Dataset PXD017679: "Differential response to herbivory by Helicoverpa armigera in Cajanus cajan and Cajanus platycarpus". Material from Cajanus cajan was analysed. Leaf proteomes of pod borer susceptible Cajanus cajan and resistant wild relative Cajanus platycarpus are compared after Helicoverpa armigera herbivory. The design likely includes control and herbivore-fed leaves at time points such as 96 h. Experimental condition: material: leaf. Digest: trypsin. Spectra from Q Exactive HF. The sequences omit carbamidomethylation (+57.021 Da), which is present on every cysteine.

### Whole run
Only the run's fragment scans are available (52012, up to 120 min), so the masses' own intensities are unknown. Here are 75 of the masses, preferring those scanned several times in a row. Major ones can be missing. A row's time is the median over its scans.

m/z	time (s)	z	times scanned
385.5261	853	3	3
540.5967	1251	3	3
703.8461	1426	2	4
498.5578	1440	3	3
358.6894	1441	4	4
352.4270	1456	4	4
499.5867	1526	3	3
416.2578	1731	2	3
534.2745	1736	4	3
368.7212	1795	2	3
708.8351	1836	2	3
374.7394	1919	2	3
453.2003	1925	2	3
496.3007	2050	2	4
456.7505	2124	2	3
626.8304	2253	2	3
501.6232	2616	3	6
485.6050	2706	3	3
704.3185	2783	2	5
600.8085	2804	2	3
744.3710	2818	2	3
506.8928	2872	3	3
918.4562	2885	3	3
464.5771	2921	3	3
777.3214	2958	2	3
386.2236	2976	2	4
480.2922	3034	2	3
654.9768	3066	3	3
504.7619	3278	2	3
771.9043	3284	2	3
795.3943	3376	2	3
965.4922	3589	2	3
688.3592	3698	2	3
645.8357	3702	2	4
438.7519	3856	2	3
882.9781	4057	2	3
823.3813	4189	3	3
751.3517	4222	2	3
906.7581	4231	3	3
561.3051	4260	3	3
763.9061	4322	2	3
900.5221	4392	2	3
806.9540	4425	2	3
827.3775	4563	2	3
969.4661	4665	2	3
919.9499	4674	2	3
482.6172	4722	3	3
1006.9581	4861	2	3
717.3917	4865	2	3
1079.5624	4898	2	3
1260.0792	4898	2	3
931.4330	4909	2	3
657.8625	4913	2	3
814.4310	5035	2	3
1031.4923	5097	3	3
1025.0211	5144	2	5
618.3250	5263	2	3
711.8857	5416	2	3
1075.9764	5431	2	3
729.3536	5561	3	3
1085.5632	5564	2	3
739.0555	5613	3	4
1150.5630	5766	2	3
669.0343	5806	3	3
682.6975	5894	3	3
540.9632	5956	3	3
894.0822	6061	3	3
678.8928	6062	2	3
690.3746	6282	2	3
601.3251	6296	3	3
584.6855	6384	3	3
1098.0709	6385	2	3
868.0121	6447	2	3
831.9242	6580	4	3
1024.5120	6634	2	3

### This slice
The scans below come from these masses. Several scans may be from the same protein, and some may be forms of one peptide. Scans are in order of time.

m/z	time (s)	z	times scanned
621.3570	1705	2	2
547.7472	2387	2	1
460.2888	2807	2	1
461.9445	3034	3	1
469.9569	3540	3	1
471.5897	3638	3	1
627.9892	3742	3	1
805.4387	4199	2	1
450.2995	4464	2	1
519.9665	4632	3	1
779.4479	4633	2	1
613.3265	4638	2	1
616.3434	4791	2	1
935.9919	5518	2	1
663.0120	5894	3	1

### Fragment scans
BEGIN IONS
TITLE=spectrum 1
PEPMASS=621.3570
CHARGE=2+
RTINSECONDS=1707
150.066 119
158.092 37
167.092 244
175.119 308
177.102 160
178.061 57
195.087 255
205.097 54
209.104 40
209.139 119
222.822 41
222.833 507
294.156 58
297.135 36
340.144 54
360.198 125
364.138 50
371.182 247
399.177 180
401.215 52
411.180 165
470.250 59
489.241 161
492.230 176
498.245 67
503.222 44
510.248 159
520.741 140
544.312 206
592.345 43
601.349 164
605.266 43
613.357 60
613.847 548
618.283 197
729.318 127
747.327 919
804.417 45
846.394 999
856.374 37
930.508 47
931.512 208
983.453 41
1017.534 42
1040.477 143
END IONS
Candidate peptides: none found

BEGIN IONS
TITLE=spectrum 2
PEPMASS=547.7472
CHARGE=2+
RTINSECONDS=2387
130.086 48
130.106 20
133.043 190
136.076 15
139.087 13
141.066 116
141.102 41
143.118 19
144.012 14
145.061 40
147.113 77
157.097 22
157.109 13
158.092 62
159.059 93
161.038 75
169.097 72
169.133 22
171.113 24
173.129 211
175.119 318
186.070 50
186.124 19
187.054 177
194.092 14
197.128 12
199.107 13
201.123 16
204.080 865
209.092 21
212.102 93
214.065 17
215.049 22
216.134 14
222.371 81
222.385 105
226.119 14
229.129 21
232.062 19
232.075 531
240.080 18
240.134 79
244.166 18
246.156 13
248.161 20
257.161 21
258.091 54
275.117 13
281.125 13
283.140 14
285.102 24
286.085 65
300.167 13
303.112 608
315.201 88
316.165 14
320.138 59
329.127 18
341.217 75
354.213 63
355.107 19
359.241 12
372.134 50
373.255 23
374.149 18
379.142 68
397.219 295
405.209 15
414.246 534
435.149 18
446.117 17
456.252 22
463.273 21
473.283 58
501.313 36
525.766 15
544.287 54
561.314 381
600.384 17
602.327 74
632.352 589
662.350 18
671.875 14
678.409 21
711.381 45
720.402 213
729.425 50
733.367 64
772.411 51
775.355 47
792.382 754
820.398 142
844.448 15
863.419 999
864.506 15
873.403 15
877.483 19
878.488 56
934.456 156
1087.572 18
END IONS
Candidate peptides:
- CAACAFPAAR | 0.99
Fragment matches:
ion	m/z
a(1)	133.043
int. PA-CO	141.102
y(1)-H2O	157.109
y(1)-NH3	158.092
int. PA	169.097
y(1)	175.119
a(2)	204.080
b(2)-H2O	214.065
y(2)-NH3	229.129
b(2)	232.075
int. PAA	240.134
y(2)	246.156
a(3)	275.117
b(3)-H2O	285.102
y(3)-NH3	300.167
b(3)	303.112
int. AFP	316.165
int. AACA	374.149
int. CAF	379.142
y(4)-NH3	397.219
y(4)	414.246
y(5)-NH3	544.287
y(5)	561.314
y(6)	632.352
y(7)-NH3	775.355
y(7)	792.382
y(8)	863.419
y(9)	934.456

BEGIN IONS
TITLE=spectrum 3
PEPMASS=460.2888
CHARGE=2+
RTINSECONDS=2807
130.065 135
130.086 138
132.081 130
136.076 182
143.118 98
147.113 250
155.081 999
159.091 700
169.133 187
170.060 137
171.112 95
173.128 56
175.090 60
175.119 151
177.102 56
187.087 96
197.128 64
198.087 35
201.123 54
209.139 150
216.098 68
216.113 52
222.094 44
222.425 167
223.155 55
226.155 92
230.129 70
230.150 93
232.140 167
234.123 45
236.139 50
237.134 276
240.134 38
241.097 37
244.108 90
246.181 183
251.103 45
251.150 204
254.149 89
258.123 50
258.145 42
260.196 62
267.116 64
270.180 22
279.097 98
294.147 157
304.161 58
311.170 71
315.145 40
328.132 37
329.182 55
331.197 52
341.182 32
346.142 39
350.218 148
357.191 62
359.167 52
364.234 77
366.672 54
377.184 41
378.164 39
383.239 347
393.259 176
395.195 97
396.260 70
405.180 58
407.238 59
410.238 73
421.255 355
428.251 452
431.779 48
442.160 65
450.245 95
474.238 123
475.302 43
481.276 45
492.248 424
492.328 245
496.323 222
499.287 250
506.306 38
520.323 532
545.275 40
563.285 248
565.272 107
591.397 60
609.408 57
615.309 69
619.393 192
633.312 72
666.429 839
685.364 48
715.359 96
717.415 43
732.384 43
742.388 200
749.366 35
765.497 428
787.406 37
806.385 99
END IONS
Candidate peptides:
- GPVGILHVK | 0.99
Fragment matches:
ion	m/z
y(1)-NH3	130.086
y(1)	147.113
b(2)	155.081
a(3)	226.155
b(3)-H2O	236.139
y(2)	246.181
b(3)	254.149
int. VGI	270.180
b(4)	311.170
int. LHV	350.218
int. ILH	364.234
y(3)	383.239
int. GILH	421.255
y(8)^2	431.779
y(4)	496.323
y(5)	609.408
y(6)	666.429
y(7)	765.497

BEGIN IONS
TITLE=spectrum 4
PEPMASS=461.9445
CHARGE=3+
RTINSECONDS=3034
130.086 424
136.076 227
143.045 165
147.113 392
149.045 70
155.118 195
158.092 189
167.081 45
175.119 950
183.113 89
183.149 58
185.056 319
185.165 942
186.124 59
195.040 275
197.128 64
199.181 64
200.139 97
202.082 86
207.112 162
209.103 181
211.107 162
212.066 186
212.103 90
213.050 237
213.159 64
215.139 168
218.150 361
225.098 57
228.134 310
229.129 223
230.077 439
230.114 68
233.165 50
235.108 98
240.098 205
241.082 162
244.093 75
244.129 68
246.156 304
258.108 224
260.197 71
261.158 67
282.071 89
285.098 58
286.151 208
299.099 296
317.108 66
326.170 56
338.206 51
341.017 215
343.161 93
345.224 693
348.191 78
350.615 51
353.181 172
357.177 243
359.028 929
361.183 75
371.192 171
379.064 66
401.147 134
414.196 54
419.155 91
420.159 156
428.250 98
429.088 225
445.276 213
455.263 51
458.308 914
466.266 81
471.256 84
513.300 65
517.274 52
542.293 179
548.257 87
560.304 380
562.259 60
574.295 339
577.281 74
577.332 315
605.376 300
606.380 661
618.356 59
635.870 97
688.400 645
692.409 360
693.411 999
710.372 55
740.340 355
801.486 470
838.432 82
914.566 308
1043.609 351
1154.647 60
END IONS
Candidate peptides:
- IVQEIIKDQVAK | 0.99
Fragment matches:
ion	m/z
y(1)-NH3	130.086
y(1)	147.113
a(2)	185.165
y(2)-H2O	200.139
b(2)	213.159
y(2)	218.150
int. DQV	343.161
int. QEI-H2O	353.181
int. VQE	357.177
int. QEI	371.192
int. DQVA	414.196
y(4)-NH3	428.250
y(4)	445.276
int. KDQV	471.256
y(9)-H2O^2	513.300
y(5)-H2O	542.293
y(5)	560.304
y(10)-H2O^2	577.332
y(11)^2	635.870
y(6)	688.400
y(7)	801.486
y(8)	914.566
y(9)	1043.609
y(10)-NH3	1154.647
Likely also present: DNSFIVAR [z=2] - y(1) 175.119, b(2) 230.077, y(2) 246.156, b(3) 317.108, y(3) 345.224, y(4) 458.308, y(5) 605.376, y(6) 692.409

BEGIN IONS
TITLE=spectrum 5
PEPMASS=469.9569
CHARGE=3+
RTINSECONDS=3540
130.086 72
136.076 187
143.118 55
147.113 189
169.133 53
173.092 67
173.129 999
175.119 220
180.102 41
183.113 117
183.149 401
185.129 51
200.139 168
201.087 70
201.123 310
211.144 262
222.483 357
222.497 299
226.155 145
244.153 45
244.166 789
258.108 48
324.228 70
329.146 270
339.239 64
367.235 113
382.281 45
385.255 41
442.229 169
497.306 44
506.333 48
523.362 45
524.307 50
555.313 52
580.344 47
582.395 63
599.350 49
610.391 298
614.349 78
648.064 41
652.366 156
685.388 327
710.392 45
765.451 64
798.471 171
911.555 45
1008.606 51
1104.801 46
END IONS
Candidate peptides:
- SIAKPIIAEQIPK | 0.99
Fragment matches:
ion	m/z
y(1)-NH3	130.086
y(1)	147.113
int. AE-CO	173.092
a(2)	173.129
b(2)-H2O	183.113
int. PI-CO	183.149
int. IA	185.129
int. AK	200.139
int. AE	201.087
b(2)	201.123
int. PI	211.144
y(2)-H2O	226.155
y(2)	244.166
int. EQ	258.108
int. PII	324.228
int. AEQ	329.146
y(3)-H2O	339.239
int. IAEQ	442.229
b(5)	497.306
int. PIIAE	524.307
a(6)	582.395
b(6)	610.391
y(5)	614.349
int. PIIAEQ	652.366
y(6)	685.388
y(7)	798.471
y(8)	911.555
y(9)	1008.606

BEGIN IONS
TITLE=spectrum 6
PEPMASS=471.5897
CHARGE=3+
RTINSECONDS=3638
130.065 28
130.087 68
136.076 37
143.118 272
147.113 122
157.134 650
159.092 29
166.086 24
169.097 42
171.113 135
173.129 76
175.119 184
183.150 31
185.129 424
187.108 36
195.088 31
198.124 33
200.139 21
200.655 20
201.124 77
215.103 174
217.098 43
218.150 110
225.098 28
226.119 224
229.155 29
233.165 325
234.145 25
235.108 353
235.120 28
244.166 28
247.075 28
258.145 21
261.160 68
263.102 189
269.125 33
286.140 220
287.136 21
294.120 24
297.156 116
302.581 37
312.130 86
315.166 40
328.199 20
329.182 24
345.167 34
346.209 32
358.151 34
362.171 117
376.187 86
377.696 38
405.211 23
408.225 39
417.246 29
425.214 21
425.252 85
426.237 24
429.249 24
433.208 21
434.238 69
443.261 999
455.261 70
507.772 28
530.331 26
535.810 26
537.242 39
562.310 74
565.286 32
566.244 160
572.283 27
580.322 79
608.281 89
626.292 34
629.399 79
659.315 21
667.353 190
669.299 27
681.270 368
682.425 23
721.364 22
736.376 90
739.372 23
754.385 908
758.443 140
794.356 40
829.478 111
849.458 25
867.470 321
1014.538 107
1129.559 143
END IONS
Candidate peptides:
- LAVDFISSHPQAK | 0.99
Fragment matches:
ion	m/z
y(1)-NH3	130.087
int. AV-CO	143.118
y(1)	147.113
a(2)	157.134
int. AV	171.113
b(2)	185.129
int. VD-CO	187.108
int. PQ-CO	198.124
y(2)-H2O	200.139
y(2)-NH3	201.124
int. VD	215.103
y(2)	218.150
int. SH	225.098
int. PQ	226.119
int. FI-CO	233.165
int. DF-CO	235.108
int. HP	235.120
int. FI	261.160
int. DF	263.102
int. AVD	286.140
int. SSH-H2O	294.120
int. PQA	297.156
int. SSH	312.130
y(3)-H2O	328.199
y(3)-NH3	329.182
y(3)	346.209
int. VDF	362.171
int. DFI	376.187
y(7)^2	377.696
int. ISSH	425.214
y(4)-H2O	425.252
y(4)-NH3	426.237
int. AVDF	433.208
y(8)^2	434.238
y(4)	443.261
y(9)^2	507.772
y(10)^2	565.286
y(5)	580.322
y(6)	667.353
y(7)-H2O	736.376
y(7)	754.385
y(8)-H2O	849.458
y(8)	867.470
y(9)	1014.538
y(10)	1129.559

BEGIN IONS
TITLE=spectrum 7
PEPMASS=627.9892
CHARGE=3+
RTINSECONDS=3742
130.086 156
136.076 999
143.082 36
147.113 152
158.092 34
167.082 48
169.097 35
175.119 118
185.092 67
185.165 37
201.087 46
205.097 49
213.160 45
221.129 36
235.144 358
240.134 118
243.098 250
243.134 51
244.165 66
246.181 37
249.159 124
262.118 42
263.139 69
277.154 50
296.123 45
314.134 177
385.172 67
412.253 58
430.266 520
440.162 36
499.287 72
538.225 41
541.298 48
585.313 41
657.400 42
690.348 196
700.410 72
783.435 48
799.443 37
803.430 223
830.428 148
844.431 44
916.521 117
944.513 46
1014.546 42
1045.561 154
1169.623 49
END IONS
Candidate peptides:
- VYTTDEKELIMEPSVK | 0.99
Fragment matches:
ion	m/z
y(1)-NH3	130.086
imm. Y	136.076
y(1)	147.113
int. PS-H2O	167.082
int. PS	185.092
a(2)	235.144
int. EL	243.134
y(2)	246.181
b(2)	263.139
int. EPS-H2O	296.123
int. EPS	314.134
y(4)-H2O	412.253
y(4)	430.266
y(5)-H2O	541.298
y(6)	690.348
y(7)	803.430
y(8)	916.521
y(9)	1045.561

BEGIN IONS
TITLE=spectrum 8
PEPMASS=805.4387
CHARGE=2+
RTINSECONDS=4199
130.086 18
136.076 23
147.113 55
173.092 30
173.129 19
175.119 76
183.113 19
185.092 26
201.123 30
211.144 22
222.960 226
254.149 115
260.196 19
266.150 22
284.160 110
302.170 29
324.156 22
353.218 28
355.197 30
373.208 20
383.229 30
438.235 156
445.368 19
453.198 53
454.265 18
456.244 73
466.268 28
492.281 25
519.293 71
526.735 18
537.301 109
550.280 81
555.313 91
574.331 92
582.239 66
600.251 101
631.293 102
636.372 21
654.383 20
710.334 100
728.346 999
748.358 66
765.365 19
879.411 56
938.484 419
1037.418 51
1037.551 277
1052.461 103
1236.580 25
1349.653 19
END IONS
Candidate peptides:
- ATVTTVVPLPPEEEK | 0.99
Fragment matches:
ion	m/z
y(1)-NH3	130.086
y(1)	147.113
b(2)	173.092
int. TV-CO	173.129
int. TV-H2O	183.113
int. TV	201.123
int. PL	211.144
b(3)-H2O	254.149
int. TVT-H2O	284.160
int. TVT	302.170
int. PPE	324.156
b(4)-H2O	355.197
b(4)	373.208
int. PPEE	453.198
b(5)-H2O	456.244
b(6)-H2O	555.313
int. PPEEE	582.239
y(5)	631.293
b(7)-H2O	654.383
y(6)-H2O	710.334
y(6)	728.346
y(8)	938.484
y(9)	1037.551

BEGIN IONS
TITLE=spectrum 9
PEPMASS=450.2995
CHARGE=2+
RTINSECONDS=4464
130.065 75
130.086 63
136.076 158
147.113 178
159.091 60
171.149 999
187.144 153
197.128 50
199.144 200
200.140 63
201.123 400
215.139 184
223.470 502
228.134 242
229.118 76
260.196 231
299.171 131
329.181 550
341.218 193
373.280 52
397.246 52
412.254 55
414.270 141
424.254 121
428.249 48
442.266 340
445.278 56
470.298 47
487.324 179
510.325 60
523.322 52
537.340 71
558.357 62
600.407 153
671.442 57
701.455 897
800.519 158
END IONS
Candidate peptides:
- VVTLNLLK | 0.99
Fragment matches:
ion	m/z
y(1)-NH3	130.086
y(1)	147.113
a(2)	171.149
int. TL-CO	187.144
int. TL-H2O	197.128
b(2)	199.144
int. LN-CO	200.140
int. VT	201.123
int. TL	215.139
int. LN	228.134
y(2)	260.196
int. TLN	329.181
int. LNL	341.218
y(3)	373.280
int. VTLN	428.249
int. TLNL	442.266
y(4)-NH3	470.298
y(4)	487.324
y(5)	600.407
y(6)	701.455
y(7)	800.519

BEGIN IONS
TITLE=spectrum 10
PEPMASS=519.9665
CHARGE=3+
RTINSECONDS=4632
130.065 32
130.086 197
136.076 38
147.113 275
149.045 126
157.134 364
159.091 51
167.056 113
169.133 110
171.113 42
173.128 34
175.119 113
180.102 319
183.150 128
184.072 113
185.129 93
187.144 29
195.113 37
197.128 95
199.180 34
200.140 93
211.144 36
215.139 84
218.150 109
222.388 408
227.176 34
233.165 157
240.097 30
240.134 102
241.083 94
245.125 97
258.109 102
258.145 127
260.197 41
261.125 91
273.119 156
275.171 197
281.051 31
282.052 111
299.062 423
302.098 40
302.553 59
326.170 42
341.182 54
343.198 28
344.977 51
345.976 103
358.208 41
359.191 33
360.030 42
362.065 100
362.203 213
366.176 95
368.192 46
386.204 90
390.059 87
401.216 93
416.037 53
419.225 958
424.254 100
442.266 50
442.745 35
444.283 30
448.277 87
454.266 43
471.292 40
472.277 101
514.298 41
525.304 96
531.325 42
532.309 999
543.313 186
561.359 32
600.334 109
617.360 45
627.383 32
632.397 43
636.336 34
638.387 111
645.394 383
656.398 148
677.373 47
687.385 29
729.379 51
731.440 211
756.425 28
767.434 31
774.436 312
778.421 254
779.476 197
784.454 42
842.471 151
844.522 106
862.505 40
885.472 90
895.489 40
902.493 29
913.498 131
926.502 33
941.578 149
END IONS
Candidate peptides:
- ALKETLQEIIGSGAK | 0.99
Fragment matches:
ion	m/z
y(1)-NH3	130.086
y(1)	147.113
a(2)	157.134
int. IG	171.113
b(2)	185.129
int. TL-CO	187.144
int. TL-H2O	197.128
int. II-CO	199.180
y(2)-H2O	200.140
int. TL	215.139
y(2)	218.150
int. II	227.176
int. QE-H2O	240.097
int. QE	258.109
y(3)-NH3	258.145
int. GSGA	273.119
y(3)	275.171
int. KET-H2O	341.182
int. TLQ	343.198
int. KET	359.191
y(4)	362.203
y(5)-H2O	401.216
y(5)	419.225
b(4)-H2O	424.254
b(4)	442.266
y(9)-H2O^2	442.745
int. LKET	472.277
b(5)-H2O	525.304
y(6)	532.309
b(5)	543.313
y(7)-H2O	627.383
b(6)-H2O	638.387
y(7)	645.394
b(6)	656.398
y(13)^2	687.385
y(8)-H2O	756.425
b(7)-NH3	767.434
y(8)	774.436
b(7)	784.454
y(9)-NH3	885.472
b(8)-H2O	895.489
y(9)	902.493
b(8)	913.498

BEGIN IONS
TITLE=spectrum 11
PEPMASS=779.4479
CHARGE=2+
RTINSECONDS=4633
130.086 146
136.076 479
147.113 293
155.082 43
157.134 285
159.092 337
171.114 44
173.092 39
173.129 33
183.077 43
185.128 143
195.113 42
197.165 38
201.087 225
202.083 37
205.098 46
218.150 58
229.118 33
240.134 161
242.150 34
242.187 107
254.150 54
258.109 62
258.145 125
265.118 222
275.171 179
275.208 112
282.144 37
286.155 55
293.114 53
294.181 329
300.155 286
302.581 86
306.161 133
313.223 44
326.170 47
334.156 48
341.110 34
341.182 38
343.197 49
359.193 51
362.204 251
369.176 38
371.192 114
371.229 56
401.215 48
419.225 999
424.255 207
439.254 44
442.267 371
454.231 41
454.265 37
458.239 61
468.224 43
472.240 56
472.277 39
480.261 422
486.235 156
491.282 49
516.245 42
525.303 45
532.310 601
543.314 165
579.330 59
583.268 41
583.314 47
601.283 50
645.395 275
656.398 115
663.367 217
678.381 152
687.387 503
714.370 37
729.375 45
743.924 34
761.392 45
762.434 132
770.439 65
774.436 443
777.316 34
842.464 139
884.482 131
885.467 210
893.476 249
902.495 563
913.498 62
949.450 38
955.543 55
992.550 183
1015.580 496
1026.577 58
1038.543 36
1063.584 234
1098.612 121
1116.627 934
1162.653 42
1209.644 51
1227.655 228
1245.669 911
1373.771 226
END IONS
Same neutral mass as scan 10, in a different charge state and at about the same time. Shared peaks include that scan's y(3), y(4), y(5), y(6), y(7), y(8), y(9) and y(13)^2.
Candidate peptides:
- ALKETLQEIIGSGAK | 0.99
Fragment matches:
ion	m/z
y(1)-NH3	130.086
y(1)	147.113
a(2)	157.134
int. IG	171.114
b(2)	185.128
int. GSG	202.083
y(2)	218.150
int. LQ	242.150
int. LK	242.187
int. QE	258.109
y(3)-NH3	258.145
y(3)	275.171
b(3)	313.223
int. KET-H2O	341.182
int. TLQ	343.197
int. KET	359.193
y(4)	362.204
int. LQE	371.192
int. LKE	371.229
y(5)-H2O	401.215
y(5)	419.225
b(4)-H2O	424.255
b(4)	442.267
int. ETLQ	472.240
int. LKET	472.277
b(5)-H2O	525.303
y(6)	532.310
b(5)	543.314
y(7)	645.395
b(6)	656.398
y(13)-H2O^2	678.381
y(13)^2	687.387
y(14)^2	743.924
precursor-H2O^2	770.439
y(8)	774.436
y(9)-H2O	884.482
y(9)-NH3	885.467
y(9)	902.495
b(8)	913.498
y(10)	1015.580
b(9)	1026.577
y(11)-H2O	1098.612
y(11)	1116.627
y(12)-H2O	1227.655
y(12)	1245.669
y(13)	1373.771

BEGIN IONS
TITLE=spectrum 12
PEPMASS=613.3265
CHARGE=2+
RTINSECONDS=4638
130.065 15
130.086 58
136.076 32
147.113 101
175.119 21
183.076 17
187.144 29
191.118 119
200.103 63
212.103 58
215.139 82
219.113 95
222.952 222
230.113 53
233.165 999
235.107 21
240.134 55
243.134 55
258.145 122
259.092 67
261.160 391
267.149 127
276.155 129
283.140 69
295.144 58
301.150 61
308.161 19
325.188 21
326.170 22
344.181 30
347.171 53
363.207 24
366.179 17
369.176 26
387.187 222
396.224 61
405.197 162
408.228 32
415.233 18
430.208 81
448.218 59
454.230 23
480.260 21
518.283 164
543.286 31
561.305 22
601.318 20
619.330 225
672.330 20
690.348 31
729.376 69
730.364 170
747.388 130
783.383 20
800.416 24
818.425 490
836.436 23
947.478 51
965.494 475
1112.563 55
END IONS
Candidate peptides:
- LFFAQTLEEK | 0.99
Fragment matches:
ion	m/z
y(1)-NH3	130.086
y(1)	147.113
int. TL-CO	187.144
int. FA-CO	191.118
int. AQ	200.103
int. QT-H2O	212.103
int. TL	215.139
int. FA	219.113
int. QT	230.113
a(2)	233.165
int. LE	243.134
y(2)-H2O	258.145
int. EE	259.092
b(2)	261.160
int. FF-CO	267.149
y(2)	276.155
int. AQT-H2O	283.140
int. FF	295.144
int. AQT	301.150
int. TLE-H2O	326.170
int. TLE	344.181
int. FAQ	347.171
int. FFA	366.179
y(3)-H2O	387.187
y(3)	405.197
b(3)	408.228
int. FAQT	448.218
y(4)	518.283
y(5)-H2O	601.318
y(5)	619.330
y(6)-H2O	729.376
y(6)-NH3	730.364
y(6)	747.388
y(7)-H2O	800.416
y(7)	818.425
y(8)-H2O	947.478
y(8)	965.494
y(9)	1112.563

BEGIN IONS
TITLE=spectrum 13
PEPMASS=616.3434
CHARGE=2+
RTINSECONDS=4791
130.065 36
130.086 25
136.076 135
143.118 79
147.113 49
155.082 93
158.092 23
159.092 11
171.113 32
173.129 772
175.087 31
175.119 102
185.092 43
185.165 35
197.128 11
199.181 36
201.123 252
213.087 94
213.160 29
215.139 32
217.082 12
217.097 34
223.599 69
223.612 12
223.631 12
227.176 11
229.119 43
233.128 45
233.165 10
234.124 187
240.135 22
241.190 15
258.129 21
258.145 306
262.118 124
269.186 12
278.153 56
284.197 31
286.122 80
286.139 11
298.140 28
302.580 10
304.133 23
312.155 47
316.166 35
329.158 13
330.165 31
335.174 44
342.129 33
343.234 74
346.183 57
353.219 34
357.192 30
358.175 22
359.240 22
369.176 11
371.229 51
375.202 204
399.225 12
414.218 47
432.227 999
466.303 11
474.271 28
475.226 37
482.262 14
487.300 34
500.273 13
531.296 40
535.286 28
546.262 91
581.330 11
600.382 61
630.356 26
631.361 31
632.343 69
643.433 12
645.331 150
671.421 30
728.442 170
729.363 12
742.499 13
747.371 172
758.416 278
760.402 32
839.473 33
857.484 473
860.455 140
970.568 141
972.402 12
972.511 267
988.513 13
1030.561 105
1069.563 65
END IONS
Candidate peptides:
- NFLVIVAENGR | 0.99
Fragment matches:
ion	m/z
y(1)-NH3	158.092
y(1)	175.119
a(2)	234.124
b(2)	262.118
int. IVA	284.197
y(3)-NH3	329.158
y(3)	346.183
b(3)-H2O	357.192
b(3)-NH3	358.175
b(3)	375.202
b(4)	474.271
y(4)	475.226
y(5)	546.262
y(6)	645.331
y(7)	758.416
y(8)-H2O	839.473
y(8)	857.484
y(9)	970.568
Likely also present: SIGLIDTVPGMK [z=2] - y(1) 147.113, b(2) 201.123, b(3) 258.145, y(2) 278.153, y(3) 335.174, b(4) 371.229, y(4) 432.227, y(5) 531.296, y(6) 632.343, y(7) 747.371, y(8) 860.455, y(10) 1030.561

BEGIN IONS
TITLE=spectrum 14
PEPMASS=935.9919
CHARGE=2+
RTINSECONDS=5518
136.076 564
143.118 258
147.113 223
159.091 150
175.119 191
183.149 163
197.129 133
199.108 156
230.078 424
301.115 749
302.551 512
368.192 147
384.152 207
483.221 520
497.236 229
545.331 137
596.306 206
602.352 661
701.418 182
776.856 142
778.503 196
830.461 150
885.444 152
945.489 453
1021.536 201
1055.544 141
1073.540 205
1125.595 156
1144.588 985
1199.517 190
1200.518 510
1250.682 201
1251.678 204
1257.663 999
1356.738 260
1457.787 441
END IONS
Candidate peptides:
- DGGALTVLAQDEVGGLEVK | 0.99
Fragment matches:
ion	m/z
y(1)	147.113
b(3)	230.078
b(4)	301.115
b(6)-H2O	497.236
y(5)	545.331
b(7)-H2O	596.306
y(6)	602.352
y(7)	701.418
y(8)	830.461
y(9)	945.489
y(10)-H2O	1055.544
y(10)	1073.540
y(11)	1144.588
y(12)	1257.663
y(13)	1356.738
y(14)	1457.787

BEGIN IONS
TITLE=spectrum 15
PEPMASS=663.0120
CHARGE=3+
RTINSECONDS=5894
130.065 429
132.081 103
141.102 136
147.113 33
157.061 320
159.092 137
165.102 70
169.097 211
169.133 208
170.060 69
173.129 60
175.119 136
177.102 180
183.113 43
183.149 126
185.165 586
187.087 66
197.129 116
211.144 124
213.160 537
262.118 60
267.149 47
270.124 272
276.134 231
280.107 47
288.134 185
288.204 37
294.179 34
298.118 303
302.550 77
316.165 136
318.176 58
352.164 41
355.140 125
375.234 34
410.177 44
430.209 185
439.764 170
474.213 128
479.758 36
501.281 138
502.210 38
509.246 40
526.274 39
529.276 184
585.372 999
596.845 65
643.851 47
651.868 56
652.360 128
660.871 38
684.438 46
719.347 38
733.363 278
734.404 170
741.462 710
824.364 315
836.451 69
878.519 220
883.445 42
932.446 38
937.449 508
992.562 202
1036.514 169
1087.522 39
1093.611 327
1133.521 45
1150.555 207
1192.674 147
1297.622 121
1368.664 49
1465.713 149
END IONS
Candidate peptides:
- EWGFFQVTNHGVPLSLR | 0.99
Fragment matches:
ion	m/z
imm. W	159.092
y(1)	175.119
a(2)	288.134
y(2)	288.204
b(2)-H2O	298.118
int. GFF	352.164
b(3)-H2O	355.140
y(3)	375.234
int. TNHG	410.177
y(8)^2	439.764
b(4)-H2O	502.210
y(5)	585.372
y(11)^2	596.845
y(12)-H2O^2	651.868
y(12)-NH3^2	652.360
y(12)^2	660.871
y(6)	684.438
y(13)^2	734.404
y(7)	741.462
y(15)^2	836.451
y(8)	878.519
y(9)	992.562
y(10)	1093.611
y(11)	1192.674

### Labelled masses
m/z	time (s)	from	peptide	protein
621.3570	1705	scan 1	unassigned	-
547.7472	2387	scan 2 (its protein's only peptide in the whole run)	CAACAFPAAR	Ribosomal protein L37 (A0A151RBH8) (rests on one peptide)
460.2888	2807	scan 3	GPVGILHVK	Extended synaptotagmin-2 (A0A151UDU8)
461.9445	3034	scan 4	IVQEIIKDQVAK	Extended synaptotagmin-2 (A0A151UDU8)
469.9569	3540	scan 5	SIAKPIIAEQIPK	Extended synaptotagmin-2 (A0A151UDU8)
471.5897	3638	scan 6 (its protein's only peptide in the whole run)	LAVDFISSHPQAK	Acyl carrier protein (A0A151TAX1) (rests on one peptide)
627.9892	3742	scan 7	VYTTDEKELIMEPSVK	Extended synaptotagmin-2 (A0A151UDU8)
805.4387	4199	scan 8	ATVTTVVPLPPEEEK	ATP synthase subunit O, mitochondrial (A0A151S217)
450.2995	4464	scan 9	VVTLNLLK	Extended synaptotagmin-2 (A0A151UDU8)
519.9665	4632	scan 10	ALKETLQEIIGSGAK	ATP synthase subunit O, mitochondrial (A0A151S217)
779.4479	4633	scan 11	ALKETLQEIIGSGAK	ATP synthase subunit O, mitochondrial (A0A151S217)
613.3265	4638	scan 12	LFFAQTLEEK	a variant or close relative of Gibberellin 20 oxidase 1 (A0A151S4U7)
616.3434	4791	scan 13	NFLVIVAENGR	ATP synthase subunit O, mitochondrial (A0A151S217)
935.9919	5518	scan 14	DGGALTVLAQDEVGGLEVK	Gibberellin 20 oxidase 1 (A0A151S4U7)
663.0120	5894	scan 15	EWGFFQVTNHGVPLSLR	Gibberellin 20 oxidase 1 (A0A151S4U7)

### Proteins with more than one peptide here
- Scans 3, 4, 5, 7 and 9: 5 peptides of Extended synaptotagmin-2 (KK1_047622, A0A151UDU8). These scans cover residues 95-107, 132-147, 225-236, 257-265 and 359-366 of its 538 residues.
- Scans 8, 10, 11 and 13: 3 peptides of ATP synthase subunit O, mitochondrial (KK1_029483, A0A151S217). These scans cover residues 30-40 and 64-93 of its 141 residues.
- Scans 12, 14 and 15: 3 peptides of Gibberellin 20 oxidase 1 (KK1_028422, A0A151S4U7) or of its close relatives.